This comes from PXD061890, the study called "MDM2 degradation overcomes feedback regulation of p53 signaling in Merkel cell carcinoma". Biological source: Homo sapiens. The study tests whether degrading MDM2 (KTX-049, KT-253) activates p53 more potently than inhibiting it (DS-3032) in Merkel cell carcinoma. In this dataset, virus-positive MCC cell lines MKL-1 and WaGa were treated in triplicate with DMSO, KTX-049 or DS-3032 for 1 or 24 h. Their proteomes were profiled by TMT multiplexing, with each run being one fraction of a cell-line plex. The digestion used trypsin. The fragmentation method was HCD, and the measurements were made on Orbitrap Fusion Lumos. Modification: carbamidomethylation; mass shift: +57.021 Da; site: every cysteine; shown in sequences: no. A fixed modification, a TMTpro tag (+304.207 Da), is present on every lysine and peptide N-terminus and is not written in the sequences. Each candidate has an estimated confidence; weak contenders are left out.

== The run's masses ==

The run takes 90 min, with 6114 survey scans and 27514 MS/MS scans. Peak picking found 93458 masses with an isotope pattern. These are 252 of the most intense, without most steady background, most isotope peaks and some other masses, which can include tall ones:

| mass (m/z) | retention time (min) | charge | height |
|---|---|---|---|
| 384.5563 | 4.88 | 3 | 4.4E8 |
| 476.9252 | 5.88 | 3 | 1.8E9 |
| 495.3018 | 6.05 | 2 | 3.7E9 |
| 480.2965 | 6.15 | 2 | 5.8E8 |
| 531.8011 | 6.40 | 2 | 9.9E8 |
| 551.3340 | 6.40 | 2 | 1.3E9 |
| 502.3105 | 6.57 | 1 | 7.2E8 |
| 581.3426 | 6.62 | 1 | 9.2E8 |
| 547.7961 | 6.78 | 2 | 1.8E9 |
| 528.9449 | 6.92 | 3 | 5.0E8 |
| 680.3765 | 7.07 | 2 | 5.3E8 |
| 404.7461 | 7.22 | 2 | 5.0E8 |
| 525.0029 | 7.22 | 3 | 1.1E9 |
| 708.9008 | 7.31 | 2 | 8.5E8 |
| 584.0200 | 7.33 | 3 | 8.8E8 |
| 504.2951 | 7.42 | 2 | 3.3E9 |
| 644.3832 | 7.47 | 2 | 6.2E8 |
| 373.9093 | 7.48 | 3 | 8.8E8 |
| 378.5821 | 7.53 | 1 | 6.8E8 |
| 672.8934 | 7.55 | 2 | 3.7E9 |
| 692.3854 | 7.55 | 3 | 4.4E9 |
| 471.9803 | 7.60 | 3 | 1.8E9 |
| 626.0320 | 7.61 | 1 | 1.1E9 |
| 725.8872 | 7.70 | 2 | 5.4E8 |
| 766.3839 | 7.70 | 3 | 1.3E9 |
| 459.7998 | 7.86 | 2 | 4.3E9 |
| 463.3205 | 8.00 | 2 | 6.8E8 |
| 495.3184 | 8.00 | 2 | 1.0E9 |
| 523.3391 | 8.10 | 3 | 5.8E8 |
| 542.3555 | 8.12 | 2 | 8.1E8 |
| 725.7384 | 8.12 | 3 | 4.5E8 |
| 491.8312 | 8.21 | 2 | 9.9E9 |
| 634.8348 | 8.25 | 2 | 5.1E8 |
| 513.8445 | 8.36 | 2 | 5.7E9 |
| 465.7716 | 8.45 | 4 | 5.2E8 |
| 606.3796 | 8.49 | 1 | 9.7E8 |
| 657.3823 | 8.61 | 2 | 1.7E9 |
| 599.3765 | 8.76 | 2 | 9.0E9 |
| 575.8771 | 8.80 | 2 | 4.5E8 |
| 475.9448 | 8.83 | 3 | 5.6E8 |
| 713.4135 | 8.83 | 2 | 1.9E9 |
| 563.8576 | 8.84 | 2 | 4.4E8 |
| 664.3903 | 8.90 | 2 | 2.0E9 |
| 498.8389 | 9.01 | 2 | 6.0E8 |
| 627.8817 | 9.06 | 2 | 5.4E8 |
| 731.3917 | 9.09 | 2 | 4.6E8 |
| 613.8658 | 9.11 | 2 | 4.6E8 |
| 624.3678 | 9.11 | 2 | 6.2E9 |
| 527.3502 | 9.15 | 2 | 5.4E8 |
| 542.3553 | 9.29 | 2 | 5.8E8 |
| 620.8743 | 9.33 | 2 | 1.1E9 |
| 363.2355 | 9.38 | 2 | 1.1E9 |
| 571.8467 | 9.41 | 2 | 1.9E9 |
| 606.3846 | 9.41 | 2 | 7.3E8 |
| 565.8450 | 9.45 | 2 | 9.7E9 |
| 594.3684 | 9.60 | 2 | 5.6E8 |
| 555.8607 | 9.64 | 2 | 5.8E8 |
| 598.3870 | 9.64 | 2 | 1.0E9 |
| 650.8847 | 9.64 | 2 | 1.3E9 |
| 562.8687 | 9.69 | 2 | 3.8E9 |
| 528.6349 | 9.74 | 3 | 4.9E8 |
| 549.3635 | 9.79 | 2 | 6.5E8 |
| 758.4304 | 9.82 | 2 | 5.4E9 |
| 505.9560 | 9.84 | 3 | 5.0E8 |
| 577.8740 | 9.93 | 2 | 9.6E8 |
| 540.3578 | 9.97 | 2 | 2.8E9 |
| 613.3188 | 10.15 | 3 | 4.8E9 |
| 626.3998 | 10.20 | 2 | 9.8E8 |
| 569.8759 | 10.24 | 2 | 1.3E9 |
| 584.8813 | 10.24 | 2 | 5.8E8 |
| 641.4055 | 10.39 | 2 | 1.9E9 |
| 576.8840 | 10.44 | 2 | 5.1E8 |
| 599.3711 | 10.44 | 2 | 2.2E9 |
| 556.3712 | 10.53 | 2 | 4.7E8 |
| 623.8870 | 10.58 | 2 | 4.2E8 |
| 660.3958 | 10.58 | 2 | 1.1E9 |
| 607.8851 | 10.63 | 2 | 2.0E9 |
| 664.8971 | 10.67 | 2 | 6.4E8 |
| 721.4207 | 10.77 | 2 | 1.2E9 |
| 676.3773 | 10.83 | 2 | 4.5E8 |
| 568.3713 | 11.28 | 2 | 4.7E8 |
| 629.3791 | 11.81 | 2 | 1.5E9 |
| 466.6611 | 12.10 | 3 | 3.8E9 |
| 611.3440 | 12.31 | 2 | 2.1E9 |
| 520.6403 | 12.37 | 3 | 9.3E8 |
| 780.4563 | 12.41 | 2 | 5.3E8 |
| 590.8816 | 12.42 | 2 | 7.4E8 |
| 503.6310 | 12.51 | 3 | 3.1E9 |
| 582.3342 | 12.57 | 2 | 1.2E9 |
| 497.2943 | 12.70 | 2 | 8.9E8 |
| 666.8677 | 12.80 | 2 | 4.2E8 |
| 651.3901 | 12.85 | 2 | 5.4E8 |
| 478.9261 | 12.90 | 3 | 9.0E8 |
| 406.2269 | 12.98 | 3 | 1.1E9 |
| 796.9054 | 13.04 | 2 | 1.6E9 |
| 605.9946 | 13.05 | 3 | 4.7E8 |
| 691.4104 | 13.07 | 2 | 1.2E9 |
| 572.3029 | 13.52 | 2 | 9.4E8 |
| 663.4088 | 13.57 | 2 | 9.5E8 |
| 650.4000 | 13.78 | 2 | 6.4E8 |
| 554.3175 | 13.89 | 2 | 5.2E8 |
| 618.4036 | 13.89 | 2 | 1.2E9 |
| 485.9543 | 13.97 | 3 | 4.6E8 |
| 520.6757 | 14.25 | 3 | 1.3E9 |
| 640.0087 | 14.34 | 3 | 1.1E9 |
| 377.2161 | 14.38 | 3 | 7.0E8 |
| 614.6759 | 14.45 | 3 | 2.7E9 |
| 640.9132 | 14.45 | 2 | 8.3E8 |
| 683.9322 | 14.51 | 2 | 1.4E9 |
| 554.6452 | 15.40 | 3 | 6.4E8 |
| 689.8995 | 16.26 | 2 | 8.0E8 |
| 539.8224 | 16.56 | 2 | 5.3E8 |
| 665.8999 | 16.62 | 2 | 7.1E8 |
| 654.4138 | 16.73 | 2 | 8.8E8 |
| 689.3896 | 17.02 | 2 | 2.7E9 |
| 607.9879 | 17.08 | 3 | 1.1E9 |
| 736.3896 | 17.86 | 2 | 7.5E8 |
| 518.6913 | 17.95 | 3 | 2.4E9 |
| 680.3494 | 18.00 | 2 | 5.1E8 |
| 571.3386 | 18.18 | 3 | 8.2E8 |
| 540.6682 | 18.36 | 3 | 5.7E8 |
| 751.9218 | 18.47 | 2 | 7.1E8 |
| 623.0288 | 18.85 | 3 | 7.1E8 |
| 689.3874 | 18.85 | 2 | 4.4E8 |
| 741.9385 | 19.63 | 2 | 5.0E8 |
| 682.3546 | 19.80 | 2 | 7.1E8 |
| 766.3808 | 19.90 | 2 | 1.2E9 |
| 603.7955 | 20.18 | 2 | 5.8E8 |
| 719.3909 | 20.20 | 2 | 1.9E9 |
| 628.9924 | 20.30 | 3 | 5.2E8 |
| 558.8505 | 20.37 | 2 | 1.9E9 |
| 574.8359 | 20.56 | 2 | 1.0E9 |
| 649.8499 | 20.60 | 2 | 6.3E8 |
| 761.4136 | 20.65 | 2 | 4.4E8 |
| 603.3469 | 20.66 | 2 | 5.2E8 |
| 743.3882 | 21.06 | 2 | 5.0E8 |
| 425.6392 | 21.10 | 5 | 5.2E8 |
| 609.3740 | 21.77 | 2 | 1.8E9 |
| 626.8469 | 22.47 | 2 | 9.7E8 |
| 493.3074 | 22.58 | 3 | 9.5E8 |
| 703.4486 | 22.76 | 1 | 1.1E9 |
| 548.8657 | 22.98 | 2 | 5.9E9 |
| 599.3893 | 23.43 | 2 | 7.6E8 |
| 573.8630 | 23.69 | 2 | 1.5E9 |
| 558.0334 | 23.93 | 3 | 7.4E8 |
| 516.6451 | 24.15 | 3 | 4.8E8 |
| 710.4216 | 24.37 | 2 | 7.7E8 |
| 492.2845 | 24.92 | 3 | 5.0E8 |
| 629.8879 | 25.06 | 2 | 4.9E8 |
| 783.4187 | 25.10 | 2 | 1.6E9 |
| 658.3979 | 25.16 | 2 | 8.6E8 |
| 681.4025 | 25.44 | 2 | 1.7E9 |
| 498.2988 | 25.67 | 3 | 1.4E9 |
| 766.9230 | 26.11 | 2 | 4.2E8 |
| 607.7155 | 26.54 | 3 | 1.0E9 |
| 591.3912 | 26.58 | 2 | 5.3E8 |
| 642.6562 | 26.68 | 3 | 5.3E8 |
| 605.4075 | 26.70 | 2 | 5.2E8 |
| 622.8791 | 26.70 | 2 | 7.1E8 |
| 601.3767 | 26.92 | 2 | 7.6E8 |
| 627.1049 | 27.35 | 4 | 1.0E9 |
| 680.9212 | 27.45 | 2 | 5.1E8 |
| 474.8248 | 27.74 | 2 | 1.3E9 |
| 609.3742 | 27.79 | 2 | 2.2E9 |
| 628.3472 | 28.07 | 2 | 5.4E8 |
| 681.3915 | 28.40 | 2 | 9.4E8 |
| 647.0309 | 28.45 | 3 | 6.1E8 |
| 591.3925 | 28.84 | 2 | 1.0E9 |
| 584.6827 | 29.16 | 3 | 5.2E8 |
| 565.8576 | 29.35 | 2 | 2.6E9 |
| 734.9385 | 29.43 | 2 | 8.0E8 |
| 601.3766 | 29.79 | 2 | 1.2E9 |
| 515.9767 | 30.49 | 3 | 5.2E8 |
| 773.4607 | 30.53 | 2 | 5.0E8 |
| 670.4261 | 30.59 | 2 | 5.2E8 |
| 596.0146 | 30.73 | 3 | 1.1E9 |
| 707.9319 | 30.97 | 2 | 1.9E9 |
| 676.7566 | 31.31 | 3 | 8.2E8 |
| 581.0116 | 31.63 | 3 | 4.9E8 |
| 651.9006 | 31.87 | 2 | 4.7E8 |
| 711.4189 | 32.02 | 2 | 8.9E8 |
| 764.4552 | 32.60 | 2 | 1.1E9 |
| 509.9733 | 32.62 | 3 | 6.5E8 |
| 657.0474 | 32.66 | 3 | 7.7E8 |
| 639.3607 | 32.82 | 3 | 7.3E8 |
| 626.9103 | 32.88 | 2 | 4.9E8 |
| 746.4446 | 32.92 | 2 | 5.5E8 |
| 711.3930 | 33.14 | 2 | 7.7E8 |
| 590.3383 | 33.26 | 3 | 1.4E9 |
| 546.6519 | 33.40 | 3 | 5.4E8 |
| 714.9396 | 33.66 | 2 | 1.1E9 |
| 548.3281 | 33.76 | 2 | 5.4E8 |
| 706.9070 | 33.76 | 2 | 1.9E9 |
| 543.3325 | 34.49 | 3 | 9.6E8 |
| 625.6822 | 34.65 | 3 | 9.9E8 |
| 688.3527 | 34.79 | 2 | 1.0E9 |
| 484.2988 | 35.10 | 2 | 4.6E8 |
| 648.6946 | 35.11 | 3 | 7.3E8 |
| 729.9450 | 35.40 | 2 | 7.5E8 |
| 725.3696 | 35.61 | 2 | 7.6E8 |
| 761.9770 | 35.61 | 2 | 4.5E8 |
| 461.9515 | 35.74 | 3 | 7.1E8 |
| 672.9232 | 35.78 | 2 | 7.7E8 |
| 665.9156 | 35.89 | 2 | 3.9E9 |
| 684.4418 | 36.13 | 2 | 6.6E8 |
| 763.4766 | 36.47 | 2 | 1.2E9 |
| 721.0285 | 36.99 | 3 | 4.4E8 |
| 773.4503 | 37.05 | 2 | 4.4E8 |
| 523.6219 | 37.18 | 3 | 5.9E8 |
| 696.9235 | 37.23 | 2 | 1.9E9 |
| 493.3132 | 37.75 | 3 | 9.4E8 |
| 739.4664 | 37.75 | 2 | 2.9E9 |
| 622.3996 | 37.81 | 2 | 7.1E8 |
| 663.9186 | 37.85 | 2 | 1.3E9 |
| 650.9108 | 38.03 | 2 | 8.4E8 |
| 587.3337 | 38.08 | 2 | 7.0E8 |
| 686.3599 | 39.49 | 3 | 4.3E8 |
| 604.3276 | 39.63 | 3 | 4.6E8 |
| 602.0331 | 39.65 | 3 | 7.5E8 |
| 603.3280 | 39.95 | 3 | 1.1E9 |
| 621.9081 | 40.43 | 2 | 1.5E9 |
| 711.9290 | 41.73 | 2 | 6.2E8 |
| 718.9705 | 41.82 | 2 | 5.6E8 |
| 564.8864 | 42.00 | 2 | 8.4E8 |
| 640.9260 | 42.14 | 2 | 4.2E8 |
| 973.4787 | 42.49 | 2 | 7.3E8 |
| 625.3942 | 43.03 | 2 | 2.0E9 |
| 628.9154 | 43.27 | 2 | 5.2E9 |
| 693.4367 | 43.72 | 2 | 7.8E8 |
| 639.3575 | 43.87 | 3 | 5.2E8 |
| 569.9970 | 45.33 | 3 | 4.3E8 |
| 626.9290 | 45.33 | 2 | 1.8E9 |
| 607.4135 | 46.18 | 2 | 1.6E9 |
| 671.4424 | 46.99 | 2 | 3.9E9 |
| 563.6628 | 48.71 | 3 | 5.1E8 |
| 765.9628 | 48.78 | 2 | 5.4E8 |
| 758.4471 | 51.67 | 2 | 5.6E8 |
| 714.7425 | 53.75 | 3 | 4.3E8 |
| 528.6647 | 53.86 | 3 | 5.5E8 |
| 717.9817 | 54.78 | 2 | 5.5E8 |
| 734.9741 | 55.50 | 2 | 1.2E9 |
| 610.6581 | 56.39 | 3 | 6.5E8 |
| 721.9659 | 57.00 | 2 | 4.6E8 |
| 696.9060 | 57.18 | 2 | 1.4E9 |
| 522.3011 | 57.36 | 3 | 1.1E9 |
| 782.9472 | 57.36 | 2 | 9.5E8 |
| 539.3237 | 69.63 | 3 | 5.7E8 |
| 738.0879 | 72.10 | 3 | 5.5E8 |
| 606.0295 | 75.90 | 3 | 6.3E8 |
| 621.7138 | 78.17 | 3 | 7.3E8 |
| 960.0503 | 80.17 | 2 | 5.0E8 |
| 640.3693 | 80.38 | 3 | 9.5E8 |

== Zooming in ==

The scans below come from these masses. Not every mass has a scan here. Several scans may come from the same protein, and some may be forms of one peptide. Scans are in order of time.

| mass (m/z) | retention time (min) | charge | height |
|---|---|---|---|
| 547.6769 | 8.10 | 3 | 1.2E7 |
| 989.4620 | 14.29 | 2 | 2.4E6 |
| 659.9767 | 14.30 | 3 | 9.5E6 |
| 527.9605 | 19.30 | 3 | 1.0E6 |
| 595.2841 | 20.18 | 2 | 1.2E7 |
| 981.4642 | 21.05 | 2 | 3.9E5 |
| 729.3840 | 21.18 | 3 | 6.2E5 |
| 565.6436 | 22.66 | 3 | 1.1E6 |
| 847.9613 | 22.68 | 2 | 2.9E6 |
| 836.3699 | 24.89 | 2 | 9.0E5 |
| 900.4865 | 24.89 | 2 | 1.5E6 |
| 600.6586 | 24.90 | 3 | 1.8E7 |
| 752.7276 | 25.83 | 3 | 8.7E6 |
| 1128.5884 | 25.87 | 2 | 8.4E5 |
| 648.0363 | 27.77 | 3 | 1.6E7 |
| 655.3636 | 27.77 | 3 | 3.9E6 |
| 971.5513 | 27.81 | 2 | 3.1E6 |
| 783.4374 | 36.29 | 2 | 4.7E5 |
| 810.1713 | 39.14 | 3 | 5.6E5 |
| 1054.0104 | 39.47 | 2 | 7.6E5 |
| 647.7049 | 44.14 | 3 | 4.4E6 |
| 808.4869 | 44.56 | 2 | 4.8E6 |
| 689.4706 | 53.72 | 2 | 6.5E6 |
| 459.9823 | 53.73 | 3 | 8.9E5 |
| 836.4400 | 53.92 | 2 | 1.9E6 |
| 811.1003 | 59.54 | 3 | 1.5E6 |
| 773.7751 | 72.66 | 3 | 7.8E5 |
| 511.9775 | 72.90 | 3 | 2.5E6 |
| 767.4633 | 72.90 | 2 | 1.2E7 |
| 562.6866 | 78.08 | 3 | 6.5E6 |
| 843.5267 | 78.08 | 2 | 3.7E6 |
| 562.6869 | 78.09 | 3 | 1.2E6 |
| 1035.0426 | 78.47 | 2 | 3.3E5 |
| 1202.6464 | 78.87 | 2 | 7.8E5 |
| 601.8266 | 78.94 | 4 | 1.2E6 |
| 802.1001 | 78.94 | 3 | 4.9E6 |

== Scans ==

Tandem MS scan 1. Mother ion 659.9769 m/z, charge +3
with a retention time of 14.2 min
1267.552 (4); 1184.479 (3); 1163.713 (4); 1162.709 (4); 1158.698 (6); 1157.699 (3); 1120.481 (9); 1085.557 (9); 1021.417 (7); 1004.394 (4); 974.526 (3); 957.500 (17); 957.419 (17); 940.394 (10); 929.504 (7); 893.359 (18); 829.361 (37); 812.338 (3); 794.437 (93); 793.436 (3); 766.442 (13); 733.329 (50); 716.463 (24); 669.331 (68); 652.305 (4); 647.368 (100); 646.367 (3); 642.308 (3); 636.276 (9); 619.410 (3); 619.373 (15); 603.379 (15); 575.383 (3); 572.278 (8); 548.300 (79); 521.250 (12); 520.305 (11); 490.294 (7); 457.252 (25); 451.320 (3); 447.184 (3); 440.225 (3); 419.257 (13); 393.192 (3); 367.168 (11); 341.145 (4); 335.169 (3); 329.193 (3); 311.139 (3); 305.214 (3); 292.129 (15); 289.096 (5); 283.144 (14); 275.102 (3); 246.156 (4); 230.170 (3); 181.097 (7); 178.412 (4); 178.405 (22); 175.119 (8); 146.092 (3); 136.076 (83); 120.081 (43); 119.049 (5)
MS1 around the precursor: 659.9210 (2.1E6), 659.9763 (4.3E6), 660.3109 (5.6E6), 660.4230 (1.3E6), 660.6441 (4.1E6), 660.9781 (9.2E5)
Fragment annotation:
647.368	b3
794.437	b4
136.076	immonium Y
548.300	b2
669.331	y6-CH4SO
733.329	y6
120.081	immonium F
829.361	y7-CH4SO
457.252	y4-CH4SO
893.359	y7
957.500	b5
957.419	y8-CH4SO
619.373	a3
292.129	int. YQ
283.144	int. FY-CO
419.257	b1
766.442	a4
521.250	y4
367.168	y6^2
520.305	a2
1120.481	y9-CH4SO
636.276	y5
1085.557	b6
572.278	y5-CH4SO
175.119	y1
1021.417	y8
929.504	a5
289.096	int. QC
246.156	y2
341.145	int. PDQ
1004.394	y8-NH3
1267.552	y10-CH4SO
335.169	y6-CH4SO^2
447.184	y7^2
393.192	y3
311.139	int. FY
305.214	whole tag
1184.479	y9
329.193	y3-CH4SO
Candidate peptides:
1. NEVFYQCPDQM[Oxidation]AR, probability 99%
Probably co-isolated: GGALPPAK (2+), giving y1 451.320, b3 490.294, b4 603.379, y3 619.410, y4 716.463

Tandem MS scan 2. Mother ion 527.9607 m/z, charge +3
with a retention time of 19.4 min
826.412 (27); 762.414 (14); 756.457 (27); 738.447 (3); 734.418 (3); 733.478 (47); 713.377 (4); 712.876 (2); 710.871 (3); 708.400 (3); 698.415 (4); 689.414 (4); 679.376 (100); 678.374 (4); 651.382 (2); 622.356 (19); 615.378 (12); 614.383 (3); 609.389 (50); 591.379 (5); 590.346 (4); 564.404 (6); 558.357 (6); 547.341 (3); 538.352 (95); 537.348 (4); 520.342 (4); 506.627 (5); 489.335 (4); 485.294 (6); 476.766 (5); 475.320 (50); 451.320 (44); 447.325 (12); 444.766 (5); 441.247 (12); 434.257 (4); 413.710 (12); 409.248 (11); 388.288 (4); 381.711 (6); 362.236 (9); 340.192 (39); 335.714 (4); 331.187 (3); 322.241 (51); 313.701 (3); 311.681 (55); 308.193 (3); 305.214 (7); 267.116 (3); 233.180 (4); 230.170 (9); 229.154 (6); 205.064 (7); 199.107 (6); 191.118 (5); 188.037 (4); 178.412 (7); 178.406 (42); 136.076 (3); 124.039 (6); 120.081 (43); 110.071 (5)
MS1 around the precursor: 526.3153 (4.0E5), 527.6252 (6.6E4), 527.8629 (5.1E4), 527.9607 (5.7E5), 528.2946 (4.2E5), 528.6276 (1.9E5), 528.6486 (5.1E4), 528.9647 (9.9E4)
Fragment annotation:
679.376	b4
538.352	y2
475.320	b2
609.389	y3
451.320	y1
120.081	immonium F
756.457	y4
826.412	b5
622.356	b3
762.414	b5-CH4SO
615.378	b4-CH4SO
447.325	a2
362.236	b1
305.214	whole tag
205.064	int. M[Oxidation]G
558.357	b3-CH4SO
591.379	y3-H2O
506.627	precursor-CH4SO^3
520.342	y2-H2O
738.447	y4-H2O
651.382	a4
Candidate peptides:
1. GIM[Oxidation]GM[Oxidation]FASK, probability 99%

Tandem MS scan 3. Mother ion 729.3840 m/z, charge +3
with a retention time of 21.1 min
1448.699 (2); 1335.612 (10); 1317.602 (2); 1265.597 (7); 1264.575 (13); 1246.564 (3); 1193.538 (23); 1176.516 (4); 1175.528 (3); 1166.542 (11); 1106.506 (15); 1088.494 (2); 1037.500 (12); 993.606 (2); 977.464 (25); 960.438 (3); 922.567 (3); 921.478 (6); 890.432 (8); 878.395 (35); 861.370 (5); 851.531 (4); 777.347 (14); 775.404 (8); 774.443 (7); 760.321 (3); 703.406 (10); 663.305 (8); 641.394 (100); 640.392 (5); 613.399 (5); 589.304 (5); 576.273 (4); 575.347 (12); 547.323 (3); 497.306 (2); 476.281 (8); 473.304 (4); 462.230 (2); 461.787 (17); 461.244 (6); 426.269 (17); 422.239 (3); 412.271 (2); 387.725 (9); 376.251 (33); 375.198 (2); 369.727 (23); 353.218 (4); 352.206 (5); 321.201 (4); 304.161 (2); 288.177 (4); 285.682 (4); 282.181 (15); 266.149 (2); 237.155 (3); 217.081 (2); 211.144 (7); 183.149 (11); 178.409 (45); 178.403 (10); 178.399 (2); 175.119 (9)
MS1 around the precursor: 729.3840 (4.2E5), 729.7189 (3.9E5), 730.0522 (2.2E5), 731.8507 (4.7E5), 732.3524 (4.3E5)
Fragment annotation:
641.394	b4
878.395	y8
376.251	b1
977.464	y9
1193.538	y11
282.181	int. APL
1106.506	y10
777.347	y7
1264.575	y12
183.149	int. PL-CO
1335.612	y13
175.119	y1
663.305	y6
211.144	int. PL
861.370	y8-NH3
613.399	a4
1176.516	y11-NH3
851.531	b6
473.304	b2
576.273	y5
353.218	int. APLA
1175.528	y11-H2O
547.323	int. PPAPLA
760.321	y7-NH3
960.438	y9-NH3
1246.564	y12-H2O
922.567	b7
266.149	int. PPA
375.198	y3
462.230	y4
304.161	y2
217.081	int. SE
993.606	b8
1317.602	y13-H2O
1088.494	y10-H2O
1448.699	y14
Candidate peptides:
1. APPAPLAASEVTNSNSAER, probability 99%

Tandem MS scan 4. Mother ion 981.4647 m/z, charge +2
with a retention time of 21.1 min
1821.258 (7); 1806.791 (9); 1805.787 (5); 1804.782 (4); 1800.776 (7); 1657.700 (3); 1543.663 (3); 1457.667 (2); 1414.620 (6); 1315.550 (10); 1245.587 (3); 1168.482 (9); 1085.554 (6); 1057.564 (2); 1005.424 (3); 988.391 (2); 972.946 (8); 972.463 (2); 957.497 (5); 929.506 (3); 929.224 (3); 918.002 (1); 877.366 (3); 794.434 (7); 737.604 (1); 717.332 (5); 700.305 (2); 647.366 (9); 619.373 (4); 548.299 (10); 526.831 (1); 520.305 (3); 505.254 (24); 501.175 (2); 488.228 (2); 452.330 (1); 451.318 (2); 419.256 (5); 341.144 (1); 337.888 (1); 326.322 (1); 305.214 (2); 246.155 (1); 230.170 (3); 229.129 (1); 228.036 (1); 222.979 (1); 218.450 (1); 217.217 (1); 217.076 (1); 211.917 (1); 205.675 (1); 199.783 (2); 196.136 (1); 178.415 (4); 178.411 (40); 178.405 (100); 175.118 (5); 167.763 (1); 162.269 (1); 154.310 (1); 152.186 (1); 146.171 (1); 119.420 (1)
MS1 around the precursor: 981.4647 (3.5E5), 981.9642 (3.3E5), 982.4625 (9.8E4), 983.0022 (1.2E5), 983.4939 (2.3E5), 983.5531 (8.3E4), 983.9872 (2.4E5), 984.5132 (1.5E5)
Against scan 1, the neutral mass is about 15.99 Da lighter. The peaks in common include scan 1's b1, b2, b3, b4, b5, b6, y1 and y2. Moved by the same mass: that scan's y4 to 505.254, y6 to 717.332, y7 to 877.366, y8 to 1005.424, y9 to 1168.482.
Fragment annotation:
505.254	y4
1315.550	y10
548.299	b2
1168.482	y9
647.366	b3
972.946	precursor-NH3^2
794.434	b4
1085.554	b6
1414.620	y11
175.118	y1
717.332	y6
957.497	b5
419.256	b1
619.373	a3
1005.424	y8
1245.587	b7
929.506	a5
1543.663	y12
520.305	a2
877.366	y7
972.463	precursor-H2O^2
988.391	y8-NH3
305.214	whole tag
1457.667	b9
700.305	y6-NH3
488.228	y4-NH3
501.175	int. QCPD
1057.564	a6
229.129	y2-NH3
341.144	int. PDQ
246.155	y2
Candidate peptides:
1. NEVFYQCPDQMAR, probability 99%

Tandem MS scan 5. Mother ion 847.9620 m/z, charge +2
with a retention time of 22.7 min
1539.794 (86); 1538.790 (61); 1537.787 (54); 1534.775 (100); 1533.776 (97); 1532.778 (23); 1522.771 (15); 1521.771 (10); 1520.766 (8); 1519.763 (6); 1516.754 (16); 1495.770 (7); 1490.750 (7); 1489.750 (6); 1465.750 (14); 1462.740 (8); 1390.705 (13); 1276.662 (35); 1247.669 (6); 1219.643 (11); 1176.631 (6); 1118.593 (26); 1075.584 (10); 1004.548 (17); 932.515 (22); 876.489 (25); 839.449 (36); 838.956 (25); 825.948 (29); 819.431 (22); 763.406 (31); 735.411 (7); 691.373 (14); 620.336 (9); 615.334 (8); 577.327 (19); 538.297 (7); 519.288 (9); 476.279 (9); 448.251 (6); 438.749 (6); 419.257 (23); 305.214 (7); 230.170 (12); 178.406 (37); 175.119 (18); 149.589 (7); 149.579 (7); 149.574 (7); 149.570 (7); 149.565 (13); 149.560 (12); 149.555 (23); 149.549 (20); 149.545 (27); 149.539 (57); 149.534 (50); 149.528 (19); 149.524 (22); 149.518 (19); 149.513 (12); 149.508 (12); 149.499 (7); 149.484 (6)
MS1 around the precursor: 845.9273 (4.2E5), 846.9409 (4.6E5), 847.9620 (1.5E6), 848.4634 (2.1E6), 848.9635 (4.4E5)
Fragment annotation:
839.449	precursor-NH3^2
1276.662	y12
763.406	b4
1118.593	y10
876.489	b5
838.956	precursor-H2O^2
419.257	b1
819.431	y8
932.515	y9
577.327	b3
175.119	y1
1004.548	b6
691.373	y7
1219.643	y11
1075.584	b7
620.336	y6
519.288	y5
476.279	b2
305.214	whole tag
735.411	a4
1247.669	b9
448.251	y4
1176.631	b8
Candidate peptides:
1. NGTWLQATAATTR, probability 99%

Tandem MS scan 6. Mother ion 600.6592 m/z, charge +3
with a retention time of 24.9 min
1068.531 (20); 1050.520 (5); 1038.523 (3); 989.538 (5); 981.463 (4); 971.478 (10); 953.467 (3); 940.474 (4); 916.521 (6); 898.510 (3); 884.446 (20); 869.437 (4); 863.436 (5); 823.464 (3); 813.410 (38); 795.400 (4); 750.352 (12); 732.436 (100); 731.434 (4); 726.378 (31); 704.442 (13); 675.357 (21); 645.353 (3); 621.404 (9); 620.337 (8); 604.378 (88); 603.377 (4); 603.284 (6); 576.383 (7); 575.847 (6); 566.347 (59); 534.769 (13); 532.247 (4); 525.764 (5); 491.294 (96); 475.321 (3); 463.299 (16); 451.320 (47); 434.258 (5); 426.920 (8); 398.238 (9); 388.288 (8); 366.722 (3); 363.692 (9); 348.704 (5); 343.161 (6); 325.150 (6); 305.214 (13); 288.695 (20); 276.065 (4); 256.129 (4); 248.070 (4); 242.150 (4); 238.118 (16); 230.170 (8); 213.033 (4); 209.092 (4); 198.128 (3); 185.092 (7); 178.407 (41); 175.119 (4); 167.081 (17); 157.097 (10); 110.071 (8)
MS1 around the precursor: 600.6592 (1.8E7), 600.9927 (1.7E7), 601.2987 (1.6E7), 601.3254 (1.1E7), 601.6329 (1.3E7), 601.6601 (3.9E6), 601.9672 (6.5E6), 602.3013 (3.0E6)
Fragment annotation:
732.436	b3
491.294	b1
604.378	b2
566.347	y2
451.320	y1
813.410	y4
726.378	y3
884.446	y5
1068.531	y7
167.081	int. PS-H2O
463.299	a1
238.118	int. PSA-H2O
305.214	whole tag
534.769	y7^2
704.442	a3
971.478	y6
157.097	int. PS-CO
363.692	y3^2
576.383	a2
185.092	int. PS
916.521	b5
343.161	int. PSAS
1050.520	y7-H2O
525.764	y7-H2O^2
248.070	int. SC
256.129	int. PSA
795.400	y4-H2O
276.065	int. CD
242.150	int. IQ
898.510	b5-H2O
953.467	y6-H2O
Candidate peptides:
1. WIQPSASCDK, probability 99%

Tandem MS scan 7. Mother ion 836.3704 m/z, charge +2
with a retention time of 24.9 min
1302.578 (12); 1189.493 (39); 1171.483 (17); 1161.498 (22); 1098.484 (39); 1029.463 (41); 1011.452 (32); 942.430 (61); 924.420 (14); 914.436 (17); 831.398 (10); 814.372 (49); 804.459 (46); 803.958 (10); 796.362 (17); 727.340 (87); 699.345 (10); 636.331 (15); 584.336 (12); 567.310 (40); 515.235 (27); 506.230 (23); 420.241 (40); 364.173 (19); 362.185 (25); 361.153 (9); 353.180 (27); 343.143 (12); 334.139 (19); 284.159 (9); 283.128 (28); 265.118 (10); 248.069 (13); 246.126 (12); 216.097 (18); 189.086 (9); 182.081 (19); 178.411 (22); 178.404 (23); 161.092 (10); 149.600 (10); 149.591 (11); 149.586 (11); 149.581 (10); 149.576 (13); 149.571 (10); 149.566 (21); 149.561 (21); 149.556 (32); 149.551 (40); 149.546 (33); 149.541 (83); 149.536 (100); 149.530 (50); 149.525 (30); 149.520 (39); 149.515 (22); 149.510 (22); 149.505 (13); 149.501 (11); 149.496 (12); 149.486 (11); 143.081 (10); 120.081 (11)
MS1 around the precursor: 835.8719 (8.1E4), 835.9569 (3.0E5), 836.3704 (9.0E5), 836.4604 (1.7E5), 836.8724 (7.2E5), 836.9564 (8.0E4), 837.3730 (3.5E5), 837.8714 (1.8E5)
Fragment annotation:
727.340	b3
942.430	b5
814.372	b4
1029.463	b6
420.241	b1
567.310	b2
1189.493	b7
1011.452	b6-H2O
283.128	y2
1161.498	a7
182.081	y1
796.362	b4-H2O
1171.483	b7-H2O
914.436	a5
924.420	b5-H2O
1302.578	b8
343.143	int. SCL-H2O
120.081	immonium F
699.345	a3
265.118	y2-H2O
361.153	int. SCL
Candidate peptides:
1. DFCSQSCLSTY, probability 99%

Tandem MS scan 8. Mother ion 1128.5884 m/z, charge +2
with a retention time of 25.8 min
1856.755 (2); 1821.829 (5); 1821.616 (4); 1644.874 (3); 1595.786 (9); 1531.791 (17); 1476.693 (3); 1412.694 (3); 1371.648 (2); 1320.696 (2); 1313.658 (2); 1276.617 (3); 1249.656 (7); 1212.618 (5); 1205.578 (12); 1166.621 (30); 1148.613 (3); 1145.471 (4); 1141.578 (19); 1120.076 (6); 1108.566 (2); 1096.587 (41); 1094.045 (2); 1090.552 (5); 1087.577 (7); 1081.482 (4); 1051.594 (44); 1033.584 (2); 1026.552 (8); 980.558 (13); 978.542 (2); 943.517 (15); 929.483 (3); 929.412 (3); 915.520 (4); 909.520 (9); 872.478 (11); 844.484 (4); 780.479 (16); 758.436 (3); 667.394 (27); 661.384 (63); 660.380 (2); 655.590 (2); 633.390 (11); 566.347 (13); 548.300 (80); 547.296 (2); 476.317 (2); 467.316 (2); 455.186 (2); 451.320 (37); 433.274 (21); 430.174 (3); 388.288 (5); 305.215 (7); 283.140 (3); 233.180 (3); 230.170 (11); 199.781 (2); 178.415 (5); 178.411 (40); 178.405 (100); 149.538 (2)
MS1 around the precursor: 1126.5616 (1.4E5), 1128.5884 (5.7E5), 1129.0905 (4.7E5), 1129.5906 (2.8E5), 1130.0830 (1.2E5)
Fragment annotation:
548.300	b2
661.384	b3
1051.594	y7
1096.587	precursor-CH4SO^2
451.320	y1
1166.621	y8
667.394	y3
433.274	b1
1141.578	b8-CH4SO
1531.791	y12-CH4SO
780.479	y4
943.517	b6
566.347	y2
980.558	y6
1205.578	b8
633.390	a3
872.478	b5
1595.786	y12
909.520	y5
1026.552	b7-CH4SO
305.215	whole tag
1249.656	y9-CH4SO
1120.076	precursor-NH3^2
1212.618	b9-CH4SO
1090.552	b7
915.520	a6
844.484	a5
758.436	b4
283.140	int. PNA
1644.874	y13-CH4SO
1476.693	b11
1276.617	b9
1412.694	b11-CH4SO
430.174	int. PNAM[Oxidation]
1148.613	y8-H2O
1033.584	y7-H2O
1313.658	y9
1320.696	y10-CH4SO
Candidate peptides:
1. QDLPNAM[Oxidation]N[Deamidated]AAEITDK, probability 99%

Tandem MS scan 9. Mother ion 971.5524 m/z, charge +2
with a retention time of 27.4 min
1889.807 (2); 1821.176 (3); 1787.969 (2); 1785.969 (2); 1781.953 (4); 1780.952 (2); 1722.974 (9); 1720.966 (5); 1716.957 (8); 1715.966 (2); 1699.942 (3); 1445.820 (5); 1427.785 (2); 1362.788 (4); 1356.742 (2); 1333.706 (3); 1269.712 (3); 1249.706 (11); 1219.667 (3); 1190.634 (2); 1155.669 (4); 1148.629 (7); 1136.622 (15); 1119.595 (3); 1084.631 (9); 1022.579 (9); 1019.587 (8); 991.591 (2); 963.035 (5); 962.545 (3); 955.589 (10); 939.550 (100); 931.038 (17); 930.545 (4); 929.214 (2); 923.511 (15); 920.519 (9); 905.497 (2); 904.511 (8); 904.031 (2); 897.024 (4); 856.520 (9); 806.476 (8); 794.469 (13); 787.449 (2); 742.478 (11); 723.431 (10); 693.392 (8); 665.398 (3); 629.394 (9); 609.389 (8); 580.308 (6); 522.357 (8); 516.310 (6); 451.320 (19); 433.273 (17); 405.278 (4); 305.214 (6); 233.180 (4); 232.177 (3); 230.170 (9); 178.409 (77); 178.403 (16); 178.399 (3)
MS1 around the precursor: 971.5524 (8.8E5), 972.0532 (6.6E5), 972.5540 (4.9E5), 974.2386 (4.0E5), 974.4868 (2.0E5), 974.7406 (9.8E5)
Fragment annotation:
939.550	precursor-CH4SO^2
451.320	y1
433.273	b1
923.511	y6
1136.622	y8
794.469	y5
742.478	b4-CH4SO
1249.706	y9
955.589	b6-CH4SO
723.431	y4
920.519	b5
1022.579	y7
1084.631	b7-CH4SO
856.520	b5-CH4SO
629.394	b3-CH4SO
806.476	b4
1019.587	b6
522.357	y2
609.389	y3
693.392	b3
1148.629	b7
305.214	whole tag
516.310	b2-CH4SO
580.308	b2
963.035	precursor-NH3^2
1445.820	y11-CH4SO
405.278	a1
1155.669	b8-CH4SO
1362.788	y10
1219.667	b8
962.545	precursor-H2O^2
1269.712	b9-CH4SO
1119.595	y8-NH3
1333.706	b9
665.398	a3
1427.785	b11-CH4SO
1356.742	b10-CH4SO
905.497	y6-H2O
991.591	a6
Candidate peptides:
1. QM[Oxidation]LLNVEANSAK, probability 99%

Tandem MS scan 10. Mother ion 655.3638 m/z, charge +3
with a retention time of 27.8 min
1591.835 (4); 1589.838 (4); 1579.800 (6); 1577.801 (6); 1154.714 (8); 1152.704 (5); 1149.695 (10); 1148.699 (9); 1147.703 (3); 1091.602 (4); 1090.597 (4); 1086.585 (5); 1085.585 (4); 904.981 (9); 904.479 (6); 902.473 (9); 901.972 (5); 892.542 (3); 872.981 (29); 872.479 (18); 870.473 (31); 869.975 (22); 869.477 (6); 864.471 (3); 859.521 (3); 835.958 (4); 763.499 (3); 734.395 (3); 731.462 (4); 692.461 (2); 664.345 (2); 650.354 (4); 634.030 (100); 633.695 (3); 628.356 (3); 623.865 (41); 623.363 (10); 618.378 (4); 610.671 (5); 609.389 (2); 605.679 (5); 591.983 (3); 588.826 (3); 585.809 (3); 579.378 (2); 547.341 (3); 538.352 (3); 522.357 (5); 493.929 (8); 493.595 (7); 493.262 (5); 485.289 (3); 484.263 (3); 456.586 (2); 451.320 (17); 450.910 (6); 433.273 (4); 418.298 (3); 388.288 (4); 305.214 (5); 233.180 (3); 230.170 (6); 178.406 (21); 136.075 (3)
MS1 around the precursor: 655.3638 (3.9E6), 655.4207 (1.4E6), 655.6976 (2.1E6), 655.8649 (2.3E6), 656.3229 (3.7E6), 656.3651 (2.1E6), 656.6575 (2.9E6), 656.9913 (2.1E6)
Fragment annotation:
634.030	precursor-CH4SO^3
451.320	y1
522.357	y2
305.214	whole tag
433.273	b1
609.389	y3
Candidate peptides:
1. QM[Oxidation]LLNVEANSAK with a sodium ion in place of a proton (+21.982 Da); the site is not settled, probability 35%

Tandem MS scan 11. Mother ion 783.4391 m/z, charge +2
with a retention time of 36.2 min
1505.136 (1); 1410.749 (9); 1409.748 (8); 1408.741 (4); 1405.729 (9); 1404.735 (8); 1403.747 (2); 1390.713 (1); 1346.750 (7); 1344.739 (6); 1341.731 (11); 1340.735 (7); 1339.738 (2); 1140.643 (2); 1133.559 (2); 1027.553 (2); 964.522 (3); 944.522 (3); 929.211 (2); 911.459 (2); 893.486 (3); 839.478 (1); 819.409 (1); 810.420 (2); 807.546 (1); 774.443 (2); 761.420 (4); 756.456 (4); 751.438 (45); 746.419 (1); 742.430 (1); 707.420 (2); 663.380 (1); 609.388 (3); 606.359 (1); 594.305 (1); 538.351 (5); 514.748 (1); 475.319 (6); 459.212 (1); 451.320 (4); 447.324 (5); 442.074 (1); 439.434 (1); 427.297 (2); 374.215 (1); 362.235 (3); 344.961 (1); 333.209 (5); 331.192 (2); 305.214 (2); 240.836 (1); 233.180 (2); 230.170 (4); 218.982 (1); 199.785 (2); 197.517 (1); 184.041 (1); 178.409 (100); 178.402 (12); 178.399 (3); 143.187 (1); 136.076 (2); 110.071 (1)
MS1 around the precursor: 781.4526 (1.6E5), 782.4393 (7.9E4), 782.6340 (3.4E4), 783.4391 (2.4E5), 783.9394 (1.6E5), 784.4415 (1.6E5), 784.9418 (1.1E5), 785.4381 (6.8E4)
Relative to scan 2, this peptide measures about 16.00 Da lighter. The peaks in common include scan 2's b1, b2, y1, y2, y3 and y4. Moved by the same mass: that scan's b3 to 606.359, b4 to 663.380, b5 to 810.420.
Fragment annotation:
751.438	precursor-CH4SO^2
475.319	b2
447.324	a2
538.351	y2
451.320	y1
756.456	y4
609.388	y3
893.486	b6-CH4SO
362.235	b1
964.522	b7-CH4SO
1027.553	y7-CH4SO
810.420	b5
305.214	whole tag
1140.643	y8-CH4SO
746.419	b5-CH4SO
663.380	b4
606.359	b3
594.305	y8-NH3^2
Candidate peptides:
1. GIMGM[Oxidation]FASK, probability 85%

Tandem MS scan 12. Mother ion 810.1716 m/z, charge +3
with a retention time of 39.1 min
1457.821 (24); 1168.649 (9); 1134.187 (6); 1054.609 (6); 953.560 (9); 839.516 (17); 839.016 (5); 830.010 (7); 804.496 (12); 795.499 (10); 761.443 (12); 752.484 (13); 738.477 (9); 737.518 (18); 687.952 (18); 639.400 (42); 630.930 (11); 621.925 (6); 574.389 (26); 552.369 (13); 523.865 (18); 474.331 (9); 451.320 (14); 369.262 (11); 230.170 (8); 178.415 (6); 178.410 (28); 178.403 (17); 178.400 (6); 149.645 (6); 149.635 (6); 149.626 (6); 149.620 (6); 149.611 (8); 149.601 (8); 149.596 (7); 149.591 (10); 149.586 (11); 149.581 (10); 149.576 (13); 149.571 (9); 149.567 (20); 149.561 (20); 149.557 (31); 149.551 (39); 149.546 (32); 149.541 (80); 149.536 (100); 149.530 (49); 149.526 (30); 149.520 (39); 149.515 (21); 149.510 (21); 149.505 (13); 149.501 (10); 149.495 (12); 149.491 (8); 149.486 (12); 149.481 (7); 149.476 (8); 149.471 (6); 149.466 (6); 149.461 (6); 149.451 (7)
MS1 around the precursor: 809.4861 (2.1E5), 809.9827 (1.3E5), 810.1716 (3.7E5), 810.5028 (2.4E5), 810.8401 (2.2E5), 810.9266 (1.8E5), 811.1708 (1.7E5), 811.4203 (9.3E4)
Fragment annotation:
639.400	y3
574.389	b5^2
687.952	b7^2
523.865	b4^2
737.518	b1
839.516	y5
451.320	y1
752.484	y4
552.369	y2
804.496	precursor-NH3^3
630.930	b6^2
369.262	b1^2
795.499	b9^2
738.477	b8^2
1168.649	y8
474.331	b3^2
953.560	y6
830.010	b10-H2O^2
1054.609	y7
621.925	b6-H2O^2
839.016	b10^2
Candidate peptides:
1. KPIVTINTNSISTK, probability 99%

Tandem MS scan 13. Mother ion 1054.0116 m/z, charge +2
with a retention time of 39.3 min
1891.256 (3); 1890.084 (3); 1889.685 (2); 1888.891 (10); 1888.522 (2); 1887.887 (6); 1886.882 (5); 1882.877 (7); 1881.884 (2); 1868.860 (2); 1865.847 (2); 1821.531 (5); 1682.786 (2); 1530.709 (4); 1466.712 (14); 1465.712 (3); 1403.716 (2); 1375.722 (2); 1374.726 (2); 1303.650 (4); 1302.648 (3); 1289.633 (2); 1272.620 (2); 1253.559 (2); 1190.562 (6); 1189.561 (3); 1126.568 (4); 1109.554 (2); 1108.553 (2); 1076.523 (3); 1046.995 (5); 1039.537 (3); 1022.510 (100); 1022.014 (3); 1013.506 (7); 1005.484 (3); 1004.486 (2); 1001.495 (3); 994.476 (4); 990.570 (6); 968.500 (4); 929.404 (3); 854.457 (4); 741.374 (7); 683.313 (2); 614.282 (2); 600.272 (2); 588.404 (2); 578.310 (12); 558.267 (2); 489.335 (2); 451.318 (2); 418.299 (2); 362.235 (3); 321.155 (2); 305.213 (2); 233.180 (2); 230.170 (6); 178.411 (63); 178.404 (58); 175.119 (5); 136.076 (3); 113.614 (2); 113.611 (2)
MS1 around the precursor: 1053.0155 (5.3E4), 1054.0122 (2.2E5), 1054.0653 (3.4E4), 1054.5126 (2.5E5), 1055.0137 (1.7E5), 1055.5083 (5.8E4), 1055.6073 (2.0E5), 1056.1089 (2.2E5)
Fragment annotation:
1022.510	b7-NH3
578.310	b3
741.374	b4
175.119	y1
854.457	b5
968.500	b6
1303.650	y11-CH4SO isotope
1126.568	b8
1465.712	y12-CH4SO
136.076	immonium Y
1189.561	y10-CH4SO
1022.014	precursor-CH4SO^2
362.235	b1
1302.648	y11-CH4SO
1039.537	b7
1289.633	b9
1253.559	y10
305.213	whole tag
1109.554	b8-H2O isotope
1108.553	b8-H2O
321.155	y2-NH3
1004.486	y8-CH4SO
558.267	y4
Candidate peptides:
1. GTDYINASYIM[Oxidation]GYYR, probability 99%

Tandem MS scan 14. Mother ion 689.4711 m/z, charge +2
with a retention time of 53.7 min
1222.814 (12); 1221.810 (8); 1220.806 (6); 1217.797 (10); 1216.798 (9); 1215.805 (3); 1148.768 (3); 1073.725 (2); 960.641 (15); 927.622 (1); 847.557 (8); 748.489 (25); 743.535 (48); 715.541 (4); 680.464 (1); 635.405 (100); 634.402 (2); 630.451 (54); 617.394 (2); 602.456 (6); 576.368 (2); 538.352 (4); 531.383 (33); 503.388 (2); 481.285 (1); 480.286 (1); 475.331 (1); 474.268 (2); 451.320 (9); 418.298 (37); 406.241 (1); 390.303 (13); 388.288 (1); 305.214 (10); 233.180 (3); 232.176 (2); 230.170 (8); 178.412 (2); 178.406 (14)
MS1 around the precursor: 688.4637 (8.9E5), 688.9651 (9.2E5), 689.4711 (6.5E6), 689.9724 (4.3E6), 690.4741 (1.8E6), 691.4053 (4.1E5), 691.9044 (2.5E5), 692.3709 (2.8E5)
Fragment annotation:
635.405	y3
630.451	b3
743.535	b4
418.298	b1
531.383	b2
748.489	y4
960.641	y6
390.303	a1
305.214	whole tag
451.320	y1
847.557	y5
602.456	a3
538.352	y2
715.541	a4
617.394	y3-H2O
503.388	a2
680.464	precursor-H2O^2
927.622	b6
Candidate peptides:
1. ILVIPSK, probability 99%

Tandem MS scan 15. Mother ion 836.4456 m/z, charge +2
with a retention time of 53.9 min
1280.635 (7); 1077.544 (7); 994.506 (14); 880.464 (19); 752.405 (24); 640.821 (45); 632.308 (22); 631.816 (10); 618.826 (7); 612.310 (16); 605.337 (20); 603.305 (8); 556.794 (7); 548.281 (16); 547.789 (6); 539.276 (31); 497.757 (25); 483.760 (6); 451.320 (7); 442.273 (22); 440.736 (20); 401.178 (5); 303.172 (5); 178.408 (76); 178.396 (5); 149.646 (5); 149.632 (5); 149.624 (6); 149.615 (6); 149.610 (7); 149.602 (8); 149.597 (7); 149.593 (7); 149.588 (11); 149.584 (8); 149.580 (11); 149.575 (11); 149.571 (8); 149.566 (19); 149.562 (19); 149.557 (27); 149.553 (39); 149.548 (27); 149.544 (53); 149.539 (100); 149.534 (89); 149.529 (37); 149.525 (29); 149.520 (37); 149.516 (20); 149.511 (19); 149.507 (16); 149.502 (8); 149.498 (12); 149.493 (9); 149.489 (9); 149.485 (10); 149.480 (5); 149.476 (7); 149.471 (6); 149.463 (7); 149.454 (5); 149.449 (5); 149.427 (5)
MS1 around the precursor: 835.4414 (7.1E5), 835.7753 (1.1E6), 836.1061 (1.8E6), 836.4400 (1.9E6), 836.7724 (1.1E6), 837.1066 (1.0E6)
Fragment annotation:
640.821	b8^2
539.276	b6-H2O^2
497.757	b5^2
752.405	b3
632.308	b8-NH3^2
442.273	b1
605.337	b2
880.464	b4
548.281	b6^2
612.310	b7^2
994.506	b5
631.816	b8-H2O^2
603.305	b7-H2O^2
1280.635	b8
1077.544	b6-H2O
401.178	int. NTQG
Candidate peptides:
1. HYFQNTQGLIF, probability 99%

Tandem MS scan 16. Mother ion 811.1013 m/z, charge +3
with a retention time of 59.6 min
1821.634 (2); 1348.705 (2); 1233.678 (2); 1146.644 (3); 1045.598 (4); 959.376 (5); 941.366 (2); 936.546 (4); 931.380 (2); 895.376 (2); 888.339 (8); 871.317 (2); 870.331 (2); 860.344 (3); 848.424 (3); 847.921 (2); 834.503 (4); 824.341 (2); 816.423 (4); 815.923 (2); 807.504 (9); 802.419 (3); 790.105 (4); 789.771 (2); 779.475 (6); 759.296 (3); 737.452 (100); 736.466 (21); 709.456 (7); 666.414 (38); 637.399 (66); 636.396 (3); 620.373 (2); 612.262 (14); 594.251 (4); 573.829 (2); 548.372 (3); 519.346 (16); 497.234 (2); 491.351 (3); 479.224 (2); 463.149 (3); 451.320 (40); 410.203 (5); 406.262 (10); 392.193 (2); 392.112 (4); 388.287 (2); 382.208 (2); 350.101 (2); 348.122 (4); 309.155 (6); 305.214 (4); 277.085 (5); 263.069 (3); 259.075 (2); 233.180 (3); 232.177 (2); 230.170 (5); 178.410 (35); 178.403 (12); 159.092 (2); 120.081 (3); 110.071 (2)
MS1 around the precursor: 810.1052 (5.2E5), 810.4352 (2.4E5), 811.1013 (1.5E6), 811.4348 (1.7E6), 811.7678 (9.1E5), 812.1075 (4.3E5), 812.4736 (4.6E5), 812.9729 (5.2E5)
Fragment annotation:
737.452	b4
637.399	y2
451.320	y1
666.414	b3
736.466	y3
519.346	b2
612.262	int. PPNTSD
406.262	b1
807.504	y4
709.456	a4
309.155	int. PPN
277.085	int. M[Oxidation]E
410.203	int. PPNT
1045.598	b7
834.503	b5
348.122	int. M[Oxidation]EA
392.112	int. DM[Oxidation]E
936.546	y5
305.214	whole tag
848.424	y12^2 isotope
120.081	immonium F
491.351	a2
463.149	int. DM[Oxidation]EA
263.069	int. DM[Oxidation]
1146.644	b8
847.921	y12^2
1348.705	b10
159.092	immonium W
815.923	y12-CH4SO^2
1233.678	b9
259.075	int. M[Oxidation]E-H2O
350.101	int. SDM[Oxidation]
620.373	y2-NH3
497.234	int. PPNTS
Candidate peptides:
1. TIFAPPNTSDM[Oxidation]EAVWK, probability 99%

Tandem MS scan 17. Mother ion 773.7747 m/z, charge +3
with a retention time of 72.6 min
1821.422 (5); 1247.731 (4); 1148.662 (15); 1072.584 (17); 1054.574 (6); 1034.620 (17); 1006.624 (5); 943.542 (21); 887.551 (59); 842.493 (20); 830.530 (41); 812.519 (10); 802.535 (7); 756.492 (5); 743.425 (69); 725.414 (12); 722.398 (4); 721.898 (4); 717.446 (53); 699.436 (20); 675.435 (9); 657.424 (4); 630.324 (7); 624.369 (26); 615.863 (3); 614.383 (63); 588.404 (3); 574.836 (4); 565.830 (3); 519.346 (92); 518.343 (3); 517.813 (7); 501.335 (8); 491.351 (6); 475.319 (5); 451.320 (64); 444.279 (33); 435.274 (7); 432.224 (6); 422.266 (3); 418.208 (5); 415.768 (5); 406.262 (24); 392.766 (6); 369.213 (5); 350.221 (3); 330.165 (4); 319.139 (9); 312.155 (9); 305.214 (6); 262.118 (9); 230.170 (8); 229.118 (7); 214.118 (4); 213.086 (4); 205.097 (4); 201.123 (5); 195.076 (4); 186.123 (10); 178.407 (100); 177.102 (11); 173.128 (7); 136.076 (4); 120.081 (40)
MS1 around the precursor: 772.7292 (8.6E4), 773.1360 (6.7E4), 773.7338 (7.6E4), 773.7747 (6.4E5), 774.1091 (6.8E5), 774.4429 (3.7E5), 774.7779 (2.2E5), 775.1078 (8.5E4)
Fragment annotation:
519.346	b2
743.425	y3
451.320	y1
614.383	y2
887.551	b6
717.446	b4
830.530	b5
120.081	immonium F
406.262	b1
943.542	y5
699.436	b4-H2O
842.493	y4
1034.620	b7
1072.584	y6
1148.662	b8
725.414	y3-H2O
177.102	int. GF-CO
186.123	int. NV-CO
812.519	b5-H2O
319.139	int. GFN
312.155	int. VET-H2O
262.118	int. FN
501.335	b2-H2O
173.128	int. TV-CO
802.535	a5
630.324	int. PTIGFN
229.118	int. VE
491.351	a2
1054.574	y6-H2O
305.214	whole tag
432.224	int. IGFN
369.213	int. PTIG
201.123	int. TV
1006.624	a7
418.208	int. GFNV
1247.731	b9
330.165	int. VET
136.076	immonium Y
205.097	int. GF
214.118	int. NV
588.404	a3
Candidate peptides:
1. TIPTIGFNVETVEYK, probability 99%

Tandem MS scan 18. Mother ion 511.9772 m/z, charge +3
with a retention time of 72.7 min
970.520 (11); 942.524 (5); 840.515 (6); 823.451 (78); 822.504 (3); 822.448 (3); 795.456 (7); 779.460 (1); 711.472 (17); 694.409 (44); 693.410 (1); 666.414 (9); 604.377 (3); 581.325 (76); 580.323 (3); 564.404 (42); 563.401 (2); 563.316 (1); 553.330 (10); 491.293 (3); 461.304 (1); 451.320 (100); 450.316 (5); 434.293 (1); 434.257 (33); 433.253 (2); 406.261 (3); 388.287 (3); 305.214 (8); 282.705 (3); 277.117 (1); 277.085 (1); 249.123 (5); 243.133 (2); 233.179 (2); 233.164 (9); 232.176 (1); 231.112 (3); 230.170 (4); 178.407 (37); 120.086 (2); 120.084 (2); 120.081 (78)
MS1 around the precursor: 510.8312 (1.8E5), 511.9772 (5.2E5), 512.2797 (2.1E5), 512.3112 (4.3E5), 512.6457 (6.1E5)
Fragment annotation:
451.320	y1
120.081	immonium F
823.451	b4
581.325	b2
694.409	b3
564.404	y2
434.257	b1
711.472	y3
970.520	b5
553.330	a2
666.414	a3
305.214	whole tag
795.456	a4
840.515	y4
249.123	int. EF-CO
942.524	a5
406.261	a1
282.705	y2^2
822.504	y4-H2O
243.133	int. IE
277.117	int. EF
434.293	y1-NH3
563.316	b2-H2O
Candidate peptides:
1. EFIEFLK, probability 99%

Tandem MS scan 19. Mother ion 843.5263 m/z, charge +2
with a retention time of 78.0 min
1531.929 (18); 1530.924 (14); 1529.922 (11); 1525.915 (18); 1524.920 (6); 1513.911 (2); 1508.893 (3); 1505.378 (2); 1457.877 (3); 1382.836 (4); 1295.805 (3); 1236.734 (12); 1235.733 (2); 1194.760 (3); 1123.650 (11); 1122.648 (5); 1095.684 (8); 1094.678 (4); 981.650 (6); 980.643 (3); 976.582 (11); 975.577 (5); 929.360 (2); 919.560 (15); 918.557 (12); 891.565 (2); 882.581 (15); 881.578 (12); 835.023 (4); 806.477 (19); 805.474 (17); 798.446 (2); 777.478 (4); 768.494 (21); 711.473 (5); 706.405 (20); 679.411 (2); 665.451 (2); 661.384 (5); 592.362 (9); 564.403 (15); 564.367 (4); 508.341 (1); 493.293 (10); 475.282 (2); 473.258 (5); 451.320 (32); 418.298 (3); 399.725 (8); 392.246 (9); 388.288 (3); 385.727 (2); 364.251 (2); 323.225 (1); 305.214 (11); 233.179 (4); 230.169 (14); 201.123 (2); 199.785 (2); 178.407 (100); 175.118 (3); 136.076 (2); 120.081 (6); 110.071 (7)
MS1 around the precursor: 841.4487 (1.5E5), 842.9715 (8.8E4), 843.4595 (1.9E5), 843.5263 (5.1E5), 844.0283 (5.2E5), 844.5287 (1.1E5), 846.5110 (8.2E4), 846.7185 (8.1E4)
Fragment annotation:
451.320	y1
768.494	y4
706.405	b4
805.474	b5
564.403	y2
881.578	y5
918.557	b6
305.214	whole tag
493.293	b2
592.362	b3
392.246	b1
120.081	immonium F
1122.648	b8
711.473	y3
975.577	b7
777.478	a5
564.367	a3
980.643	y6
1235.733	b9
475.282	b2-H2O
364.251	a1
Candidate peptides:
1. STVNVLGFLK, probability 99%

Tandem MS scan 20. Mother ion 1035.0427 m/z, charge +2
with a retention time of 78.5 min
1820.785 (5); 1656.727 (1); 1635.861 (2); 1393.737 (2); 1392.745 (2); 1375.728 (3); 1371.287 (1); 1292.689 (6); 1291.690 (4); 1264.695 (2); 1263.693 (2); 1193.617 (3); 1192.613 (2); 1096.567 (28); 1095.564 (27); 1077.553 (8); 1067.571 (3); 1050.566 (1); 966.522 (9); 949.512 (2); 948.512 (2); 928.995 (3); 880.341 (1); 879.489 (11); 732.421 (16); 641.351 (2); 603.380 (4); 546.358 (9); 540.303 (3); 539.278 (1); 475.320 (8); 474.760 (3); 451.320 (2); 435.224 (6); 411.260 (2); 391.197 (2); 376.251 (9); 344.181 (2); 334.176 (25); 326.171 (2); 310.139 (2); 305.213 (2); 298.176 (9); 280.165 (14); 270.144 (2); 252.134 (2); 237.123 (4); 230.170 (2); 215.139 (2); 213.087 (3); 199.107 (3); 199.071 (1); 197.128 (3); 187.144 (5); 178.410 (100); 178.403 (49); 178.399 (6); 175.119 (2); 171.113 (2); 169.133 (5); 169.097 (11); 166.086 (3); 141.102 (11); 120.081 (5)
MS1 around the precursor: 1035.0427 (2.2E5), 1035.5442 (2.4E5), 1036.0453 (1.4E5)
Fragment annotation:
1096.567	b8 isotope
1095.564	b8
334.176	y3
732.421	b5
280.165	int. PVT-H2O
879.489	b6
966.522	b7
546.358	b3
298.176	int. PVT
376.251	b1
475.320	b2
1077.553	b8-H2O
435.224	y4
1292.689	b10 isotope
120.081	immonium F
237.123	y2
1291.690	b10
603.380	b4
1067.571	a8
166.086	y1
540.303	int. PVTLE
641.351	int. PVTLET
305.213	whole tag
1393.737	b11 isotope
1264.695	a10 isotope
1392.745	b11
949.512	b7-H2O isotope
948.512	b7-H2O
411.260	int. PVTL
270.144	int. TPA
252.134	int. TPA-H2O
344.181	int. TLE
1192.613	b9
1263.693	a10
326.171	int. EPV
Candidate peptides:
1. AVAGEFSEPVTLETPAF, probability 99%

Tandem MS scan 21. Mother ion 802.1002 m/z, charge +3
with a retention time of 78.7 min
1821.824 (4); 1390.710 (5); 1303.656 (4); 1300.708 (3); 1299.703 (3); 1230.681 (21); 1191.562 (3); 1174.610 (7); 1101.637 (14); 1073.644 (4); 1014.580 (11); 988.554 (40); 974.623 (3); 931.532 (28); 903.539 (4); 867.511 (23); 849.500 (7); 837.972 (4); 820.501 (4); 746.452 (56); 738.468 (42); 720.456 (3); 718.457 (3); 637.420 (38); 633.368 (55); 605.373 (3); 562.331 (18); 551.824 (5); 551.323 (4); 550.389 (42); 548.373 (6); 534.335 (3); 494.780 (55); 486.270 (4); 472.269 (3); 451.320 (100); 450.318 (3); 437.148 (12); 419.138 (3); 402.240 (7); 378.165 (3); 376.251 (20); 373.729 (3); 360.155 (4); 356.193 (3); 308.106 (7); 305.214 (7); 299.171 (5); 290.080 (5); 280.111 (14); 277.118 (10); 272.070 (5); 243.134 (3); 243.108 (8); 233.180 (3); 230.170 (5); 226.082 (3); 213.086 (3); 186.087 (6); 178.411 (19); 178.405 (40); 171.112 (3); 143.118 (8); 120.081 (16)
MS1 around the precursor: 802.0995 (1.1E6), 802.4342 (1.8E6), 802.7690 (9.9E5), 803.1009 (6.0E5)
Fragment annotation:
451.320	y1
746.452	b4
633.368	b3
738.468	y4
550.389	y2
988.554	b7
637.420	y3
931.532	b6
867.511	y5
1230.681	b9
376.251	b1
562.331	b2
120.081	immonium F
1101.637	b8
280.111	int. CF-CO
437.148	int. ECF
1014.580	y6
277.118	int. FE
243.108	int. GQG
143.118	int. LG-CO
849.500	y5-H2O
1174.610	y7
305.214	whole tag
308.106	int. CF
186.087	int. GQ
290.080	int. EC
299.171	int. LGQ
272.070	int. EC-H2O
1390.710	b10
1303.656	y8
1073.644	a8
903.539	a6
360.155	int. FET-H2O
171.112	int. LG
243.134	int. LE
419.138	int. ECF-H2O
534.335	a2
718.457	a4
720.456	y4-H2O
356.193	int. LGQG
378.165	int. FET
605.373	a3
Candidate peptides:
1. AWALGQGLECFETSVK, probability 99%

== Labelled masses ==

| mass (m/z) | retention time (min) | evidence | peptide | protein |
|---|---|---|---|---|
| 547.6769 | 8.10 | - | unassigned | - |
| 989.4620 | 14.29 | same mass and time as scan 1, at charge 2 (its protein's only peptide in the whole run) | NEVFYQCPDQM[Oxidation]AR | FBXO3 (rests on one peptide) |
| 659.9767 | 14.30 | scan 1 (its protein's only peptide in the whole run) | NEVFYQCPDQM[Oxidation]AR | FBXO3 (rests on one peptide) |
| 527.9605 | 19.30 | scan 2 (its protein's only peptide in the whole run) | GIM[Oxidation]GM[Oxidation]FASK | POLD3 (rests on one peptide) |
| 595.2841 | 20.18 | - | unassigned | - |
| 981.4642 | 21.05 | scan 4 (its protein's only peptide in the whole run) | NEVFYQCPDQMAR | FBXO3 (rests on one peptide) |
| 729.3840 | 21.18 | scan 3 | APPAPLAASEVTNSNSAER | LEMD3 |
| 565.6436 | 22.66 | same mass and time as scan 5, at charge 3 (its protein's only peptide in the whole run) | NGTWLQATAATTR | DPH7 (rests on one peptide) |
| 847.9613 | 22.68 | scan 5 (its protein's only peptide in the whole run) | NGTWLQATAATTR | DPH7 (rests on one peptide) |
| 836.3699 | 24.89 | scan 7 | DFCSQSCLSTY | ZMYM4 |
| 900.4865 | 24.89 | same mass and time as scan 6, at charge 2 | WIQPSASCDK | LEMD3 |
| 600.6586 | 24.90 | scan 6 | WIQPSASCDK | LEMD3 |
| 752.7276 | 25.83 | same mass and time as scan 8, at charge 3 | QDLPNAM[Oxidation]N[Deamidated]AAEITDK | ARF1 (or a close relative) |
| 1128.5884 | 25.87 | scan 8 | QDLPNAM[Oxidation]N[Deamidated]AAEITDK | ARF1 (or a close relative) |
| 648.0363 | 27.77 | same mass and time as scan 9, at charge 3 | QM[Oxidation]LLNVEANSAK | FSD1 |
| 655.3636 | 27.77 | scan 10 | QM[Oxidation]LLNVEANSAK and a sodium ion in place of a proton (+21.982 Da), position not fixed by the fragments (only a guess) | FSD1, if the peptide is right |
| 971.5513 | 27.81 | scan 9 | QM[Oxidation]LLNVEANSAK | FSD1 |
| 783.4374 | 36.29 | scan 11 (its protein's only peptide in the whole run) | GIMGM[Oxidation]FASK | POLD3 (rests on one peptide) |
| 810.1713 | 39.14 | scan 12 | KPIVTINTNSISTK | ZMYM4 |
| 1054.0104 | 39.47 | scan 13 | GTDYINASYIM[Oxidation]GYYR | PTPRG |
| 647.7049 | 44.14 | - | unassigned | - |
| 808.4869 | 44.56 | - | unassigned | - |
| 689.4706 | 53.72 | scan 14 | ILVIPSK | LEMD3 |
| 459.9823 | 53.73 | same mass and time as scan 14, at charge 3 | ILVIPSK | LEMD3 |
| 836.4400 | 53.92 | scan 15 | HYFQNTQGLIF | ARF1 (or a close relative) |
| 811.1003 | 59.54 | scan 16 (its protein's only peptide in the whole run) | TIFAPPNTSDM[Oxidation]EAVWK | VAPA (rests on one peptide) |
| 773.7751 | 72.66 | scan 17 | TIPTIGFNVETVEYK | ARF1 (or a close relative) |
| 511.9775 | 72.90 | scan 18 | EFIEFLK | RABGEF1 |
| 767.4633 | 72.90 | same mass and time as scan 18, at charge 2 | EFIEFLK | RABGEF1 |
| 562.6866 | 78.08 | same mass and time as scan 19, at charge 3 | STVNVLGFLK | PTPRG |
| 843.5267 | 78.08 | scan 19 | STVNVLGFLK | PTPRG |
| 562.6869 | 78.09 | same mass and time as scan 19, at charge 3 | STVNVLGFLK | PTPRG |
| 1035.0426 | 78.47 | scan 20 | AVAGEFSEPVTLETPAF | FSD1 |
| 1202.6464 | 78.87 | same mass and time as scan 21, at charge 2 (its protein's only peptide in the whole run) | AWALGQGLECFETSVK | IFT27 (rests on one peptide) |
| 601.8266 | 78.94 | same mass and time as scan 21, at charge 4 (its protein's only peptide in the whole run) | AWALGQGLECFETSVK | IFT27 (rests on one peptide) |
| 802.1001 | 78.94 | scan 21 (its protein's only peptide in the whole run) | AWALGQGLECFETSVK | IFT27 (rests on one peptide) |

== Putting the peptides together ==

- Scans 3, 6 and 14: 3 peptides of Inner nuclear membrane protein Man1 (LEMD3, Q9Y2U8). These scans cover residues 172-190 and 747-763 of its 911 residues.
- Scans 7 and 12: 2 peptides of Zinc finger MYM-type protein 4 (ZMYM4, Q5VZL5). These scans cover residues 415-425 and 430-443 of its 1548 residues.
- Scans 8, 15 and 17: 3 peptides of ADP-ribosylation factor 1 (ARF1, P84077). These scans cover residues 45-59, 80-90 and 128-142 of its 181 residues. Each could also come from a close relative.
- Scans 9 and 20: 2 peptides of Fibronectin type III and SPRY domain-containing protein 1 (FSD1, Q9BTV5). These scans cover residues 31-42 and 252-268 of its 496 residues. Scan 10 may belong here too.
- Scans 13 and 19: 2 peptides of Receptor-type tyrosine-protein phosphatase gamma (PTPRG, P23470). These scans cover residues 1084-1093 and 1202-1216 of its 1445 residues.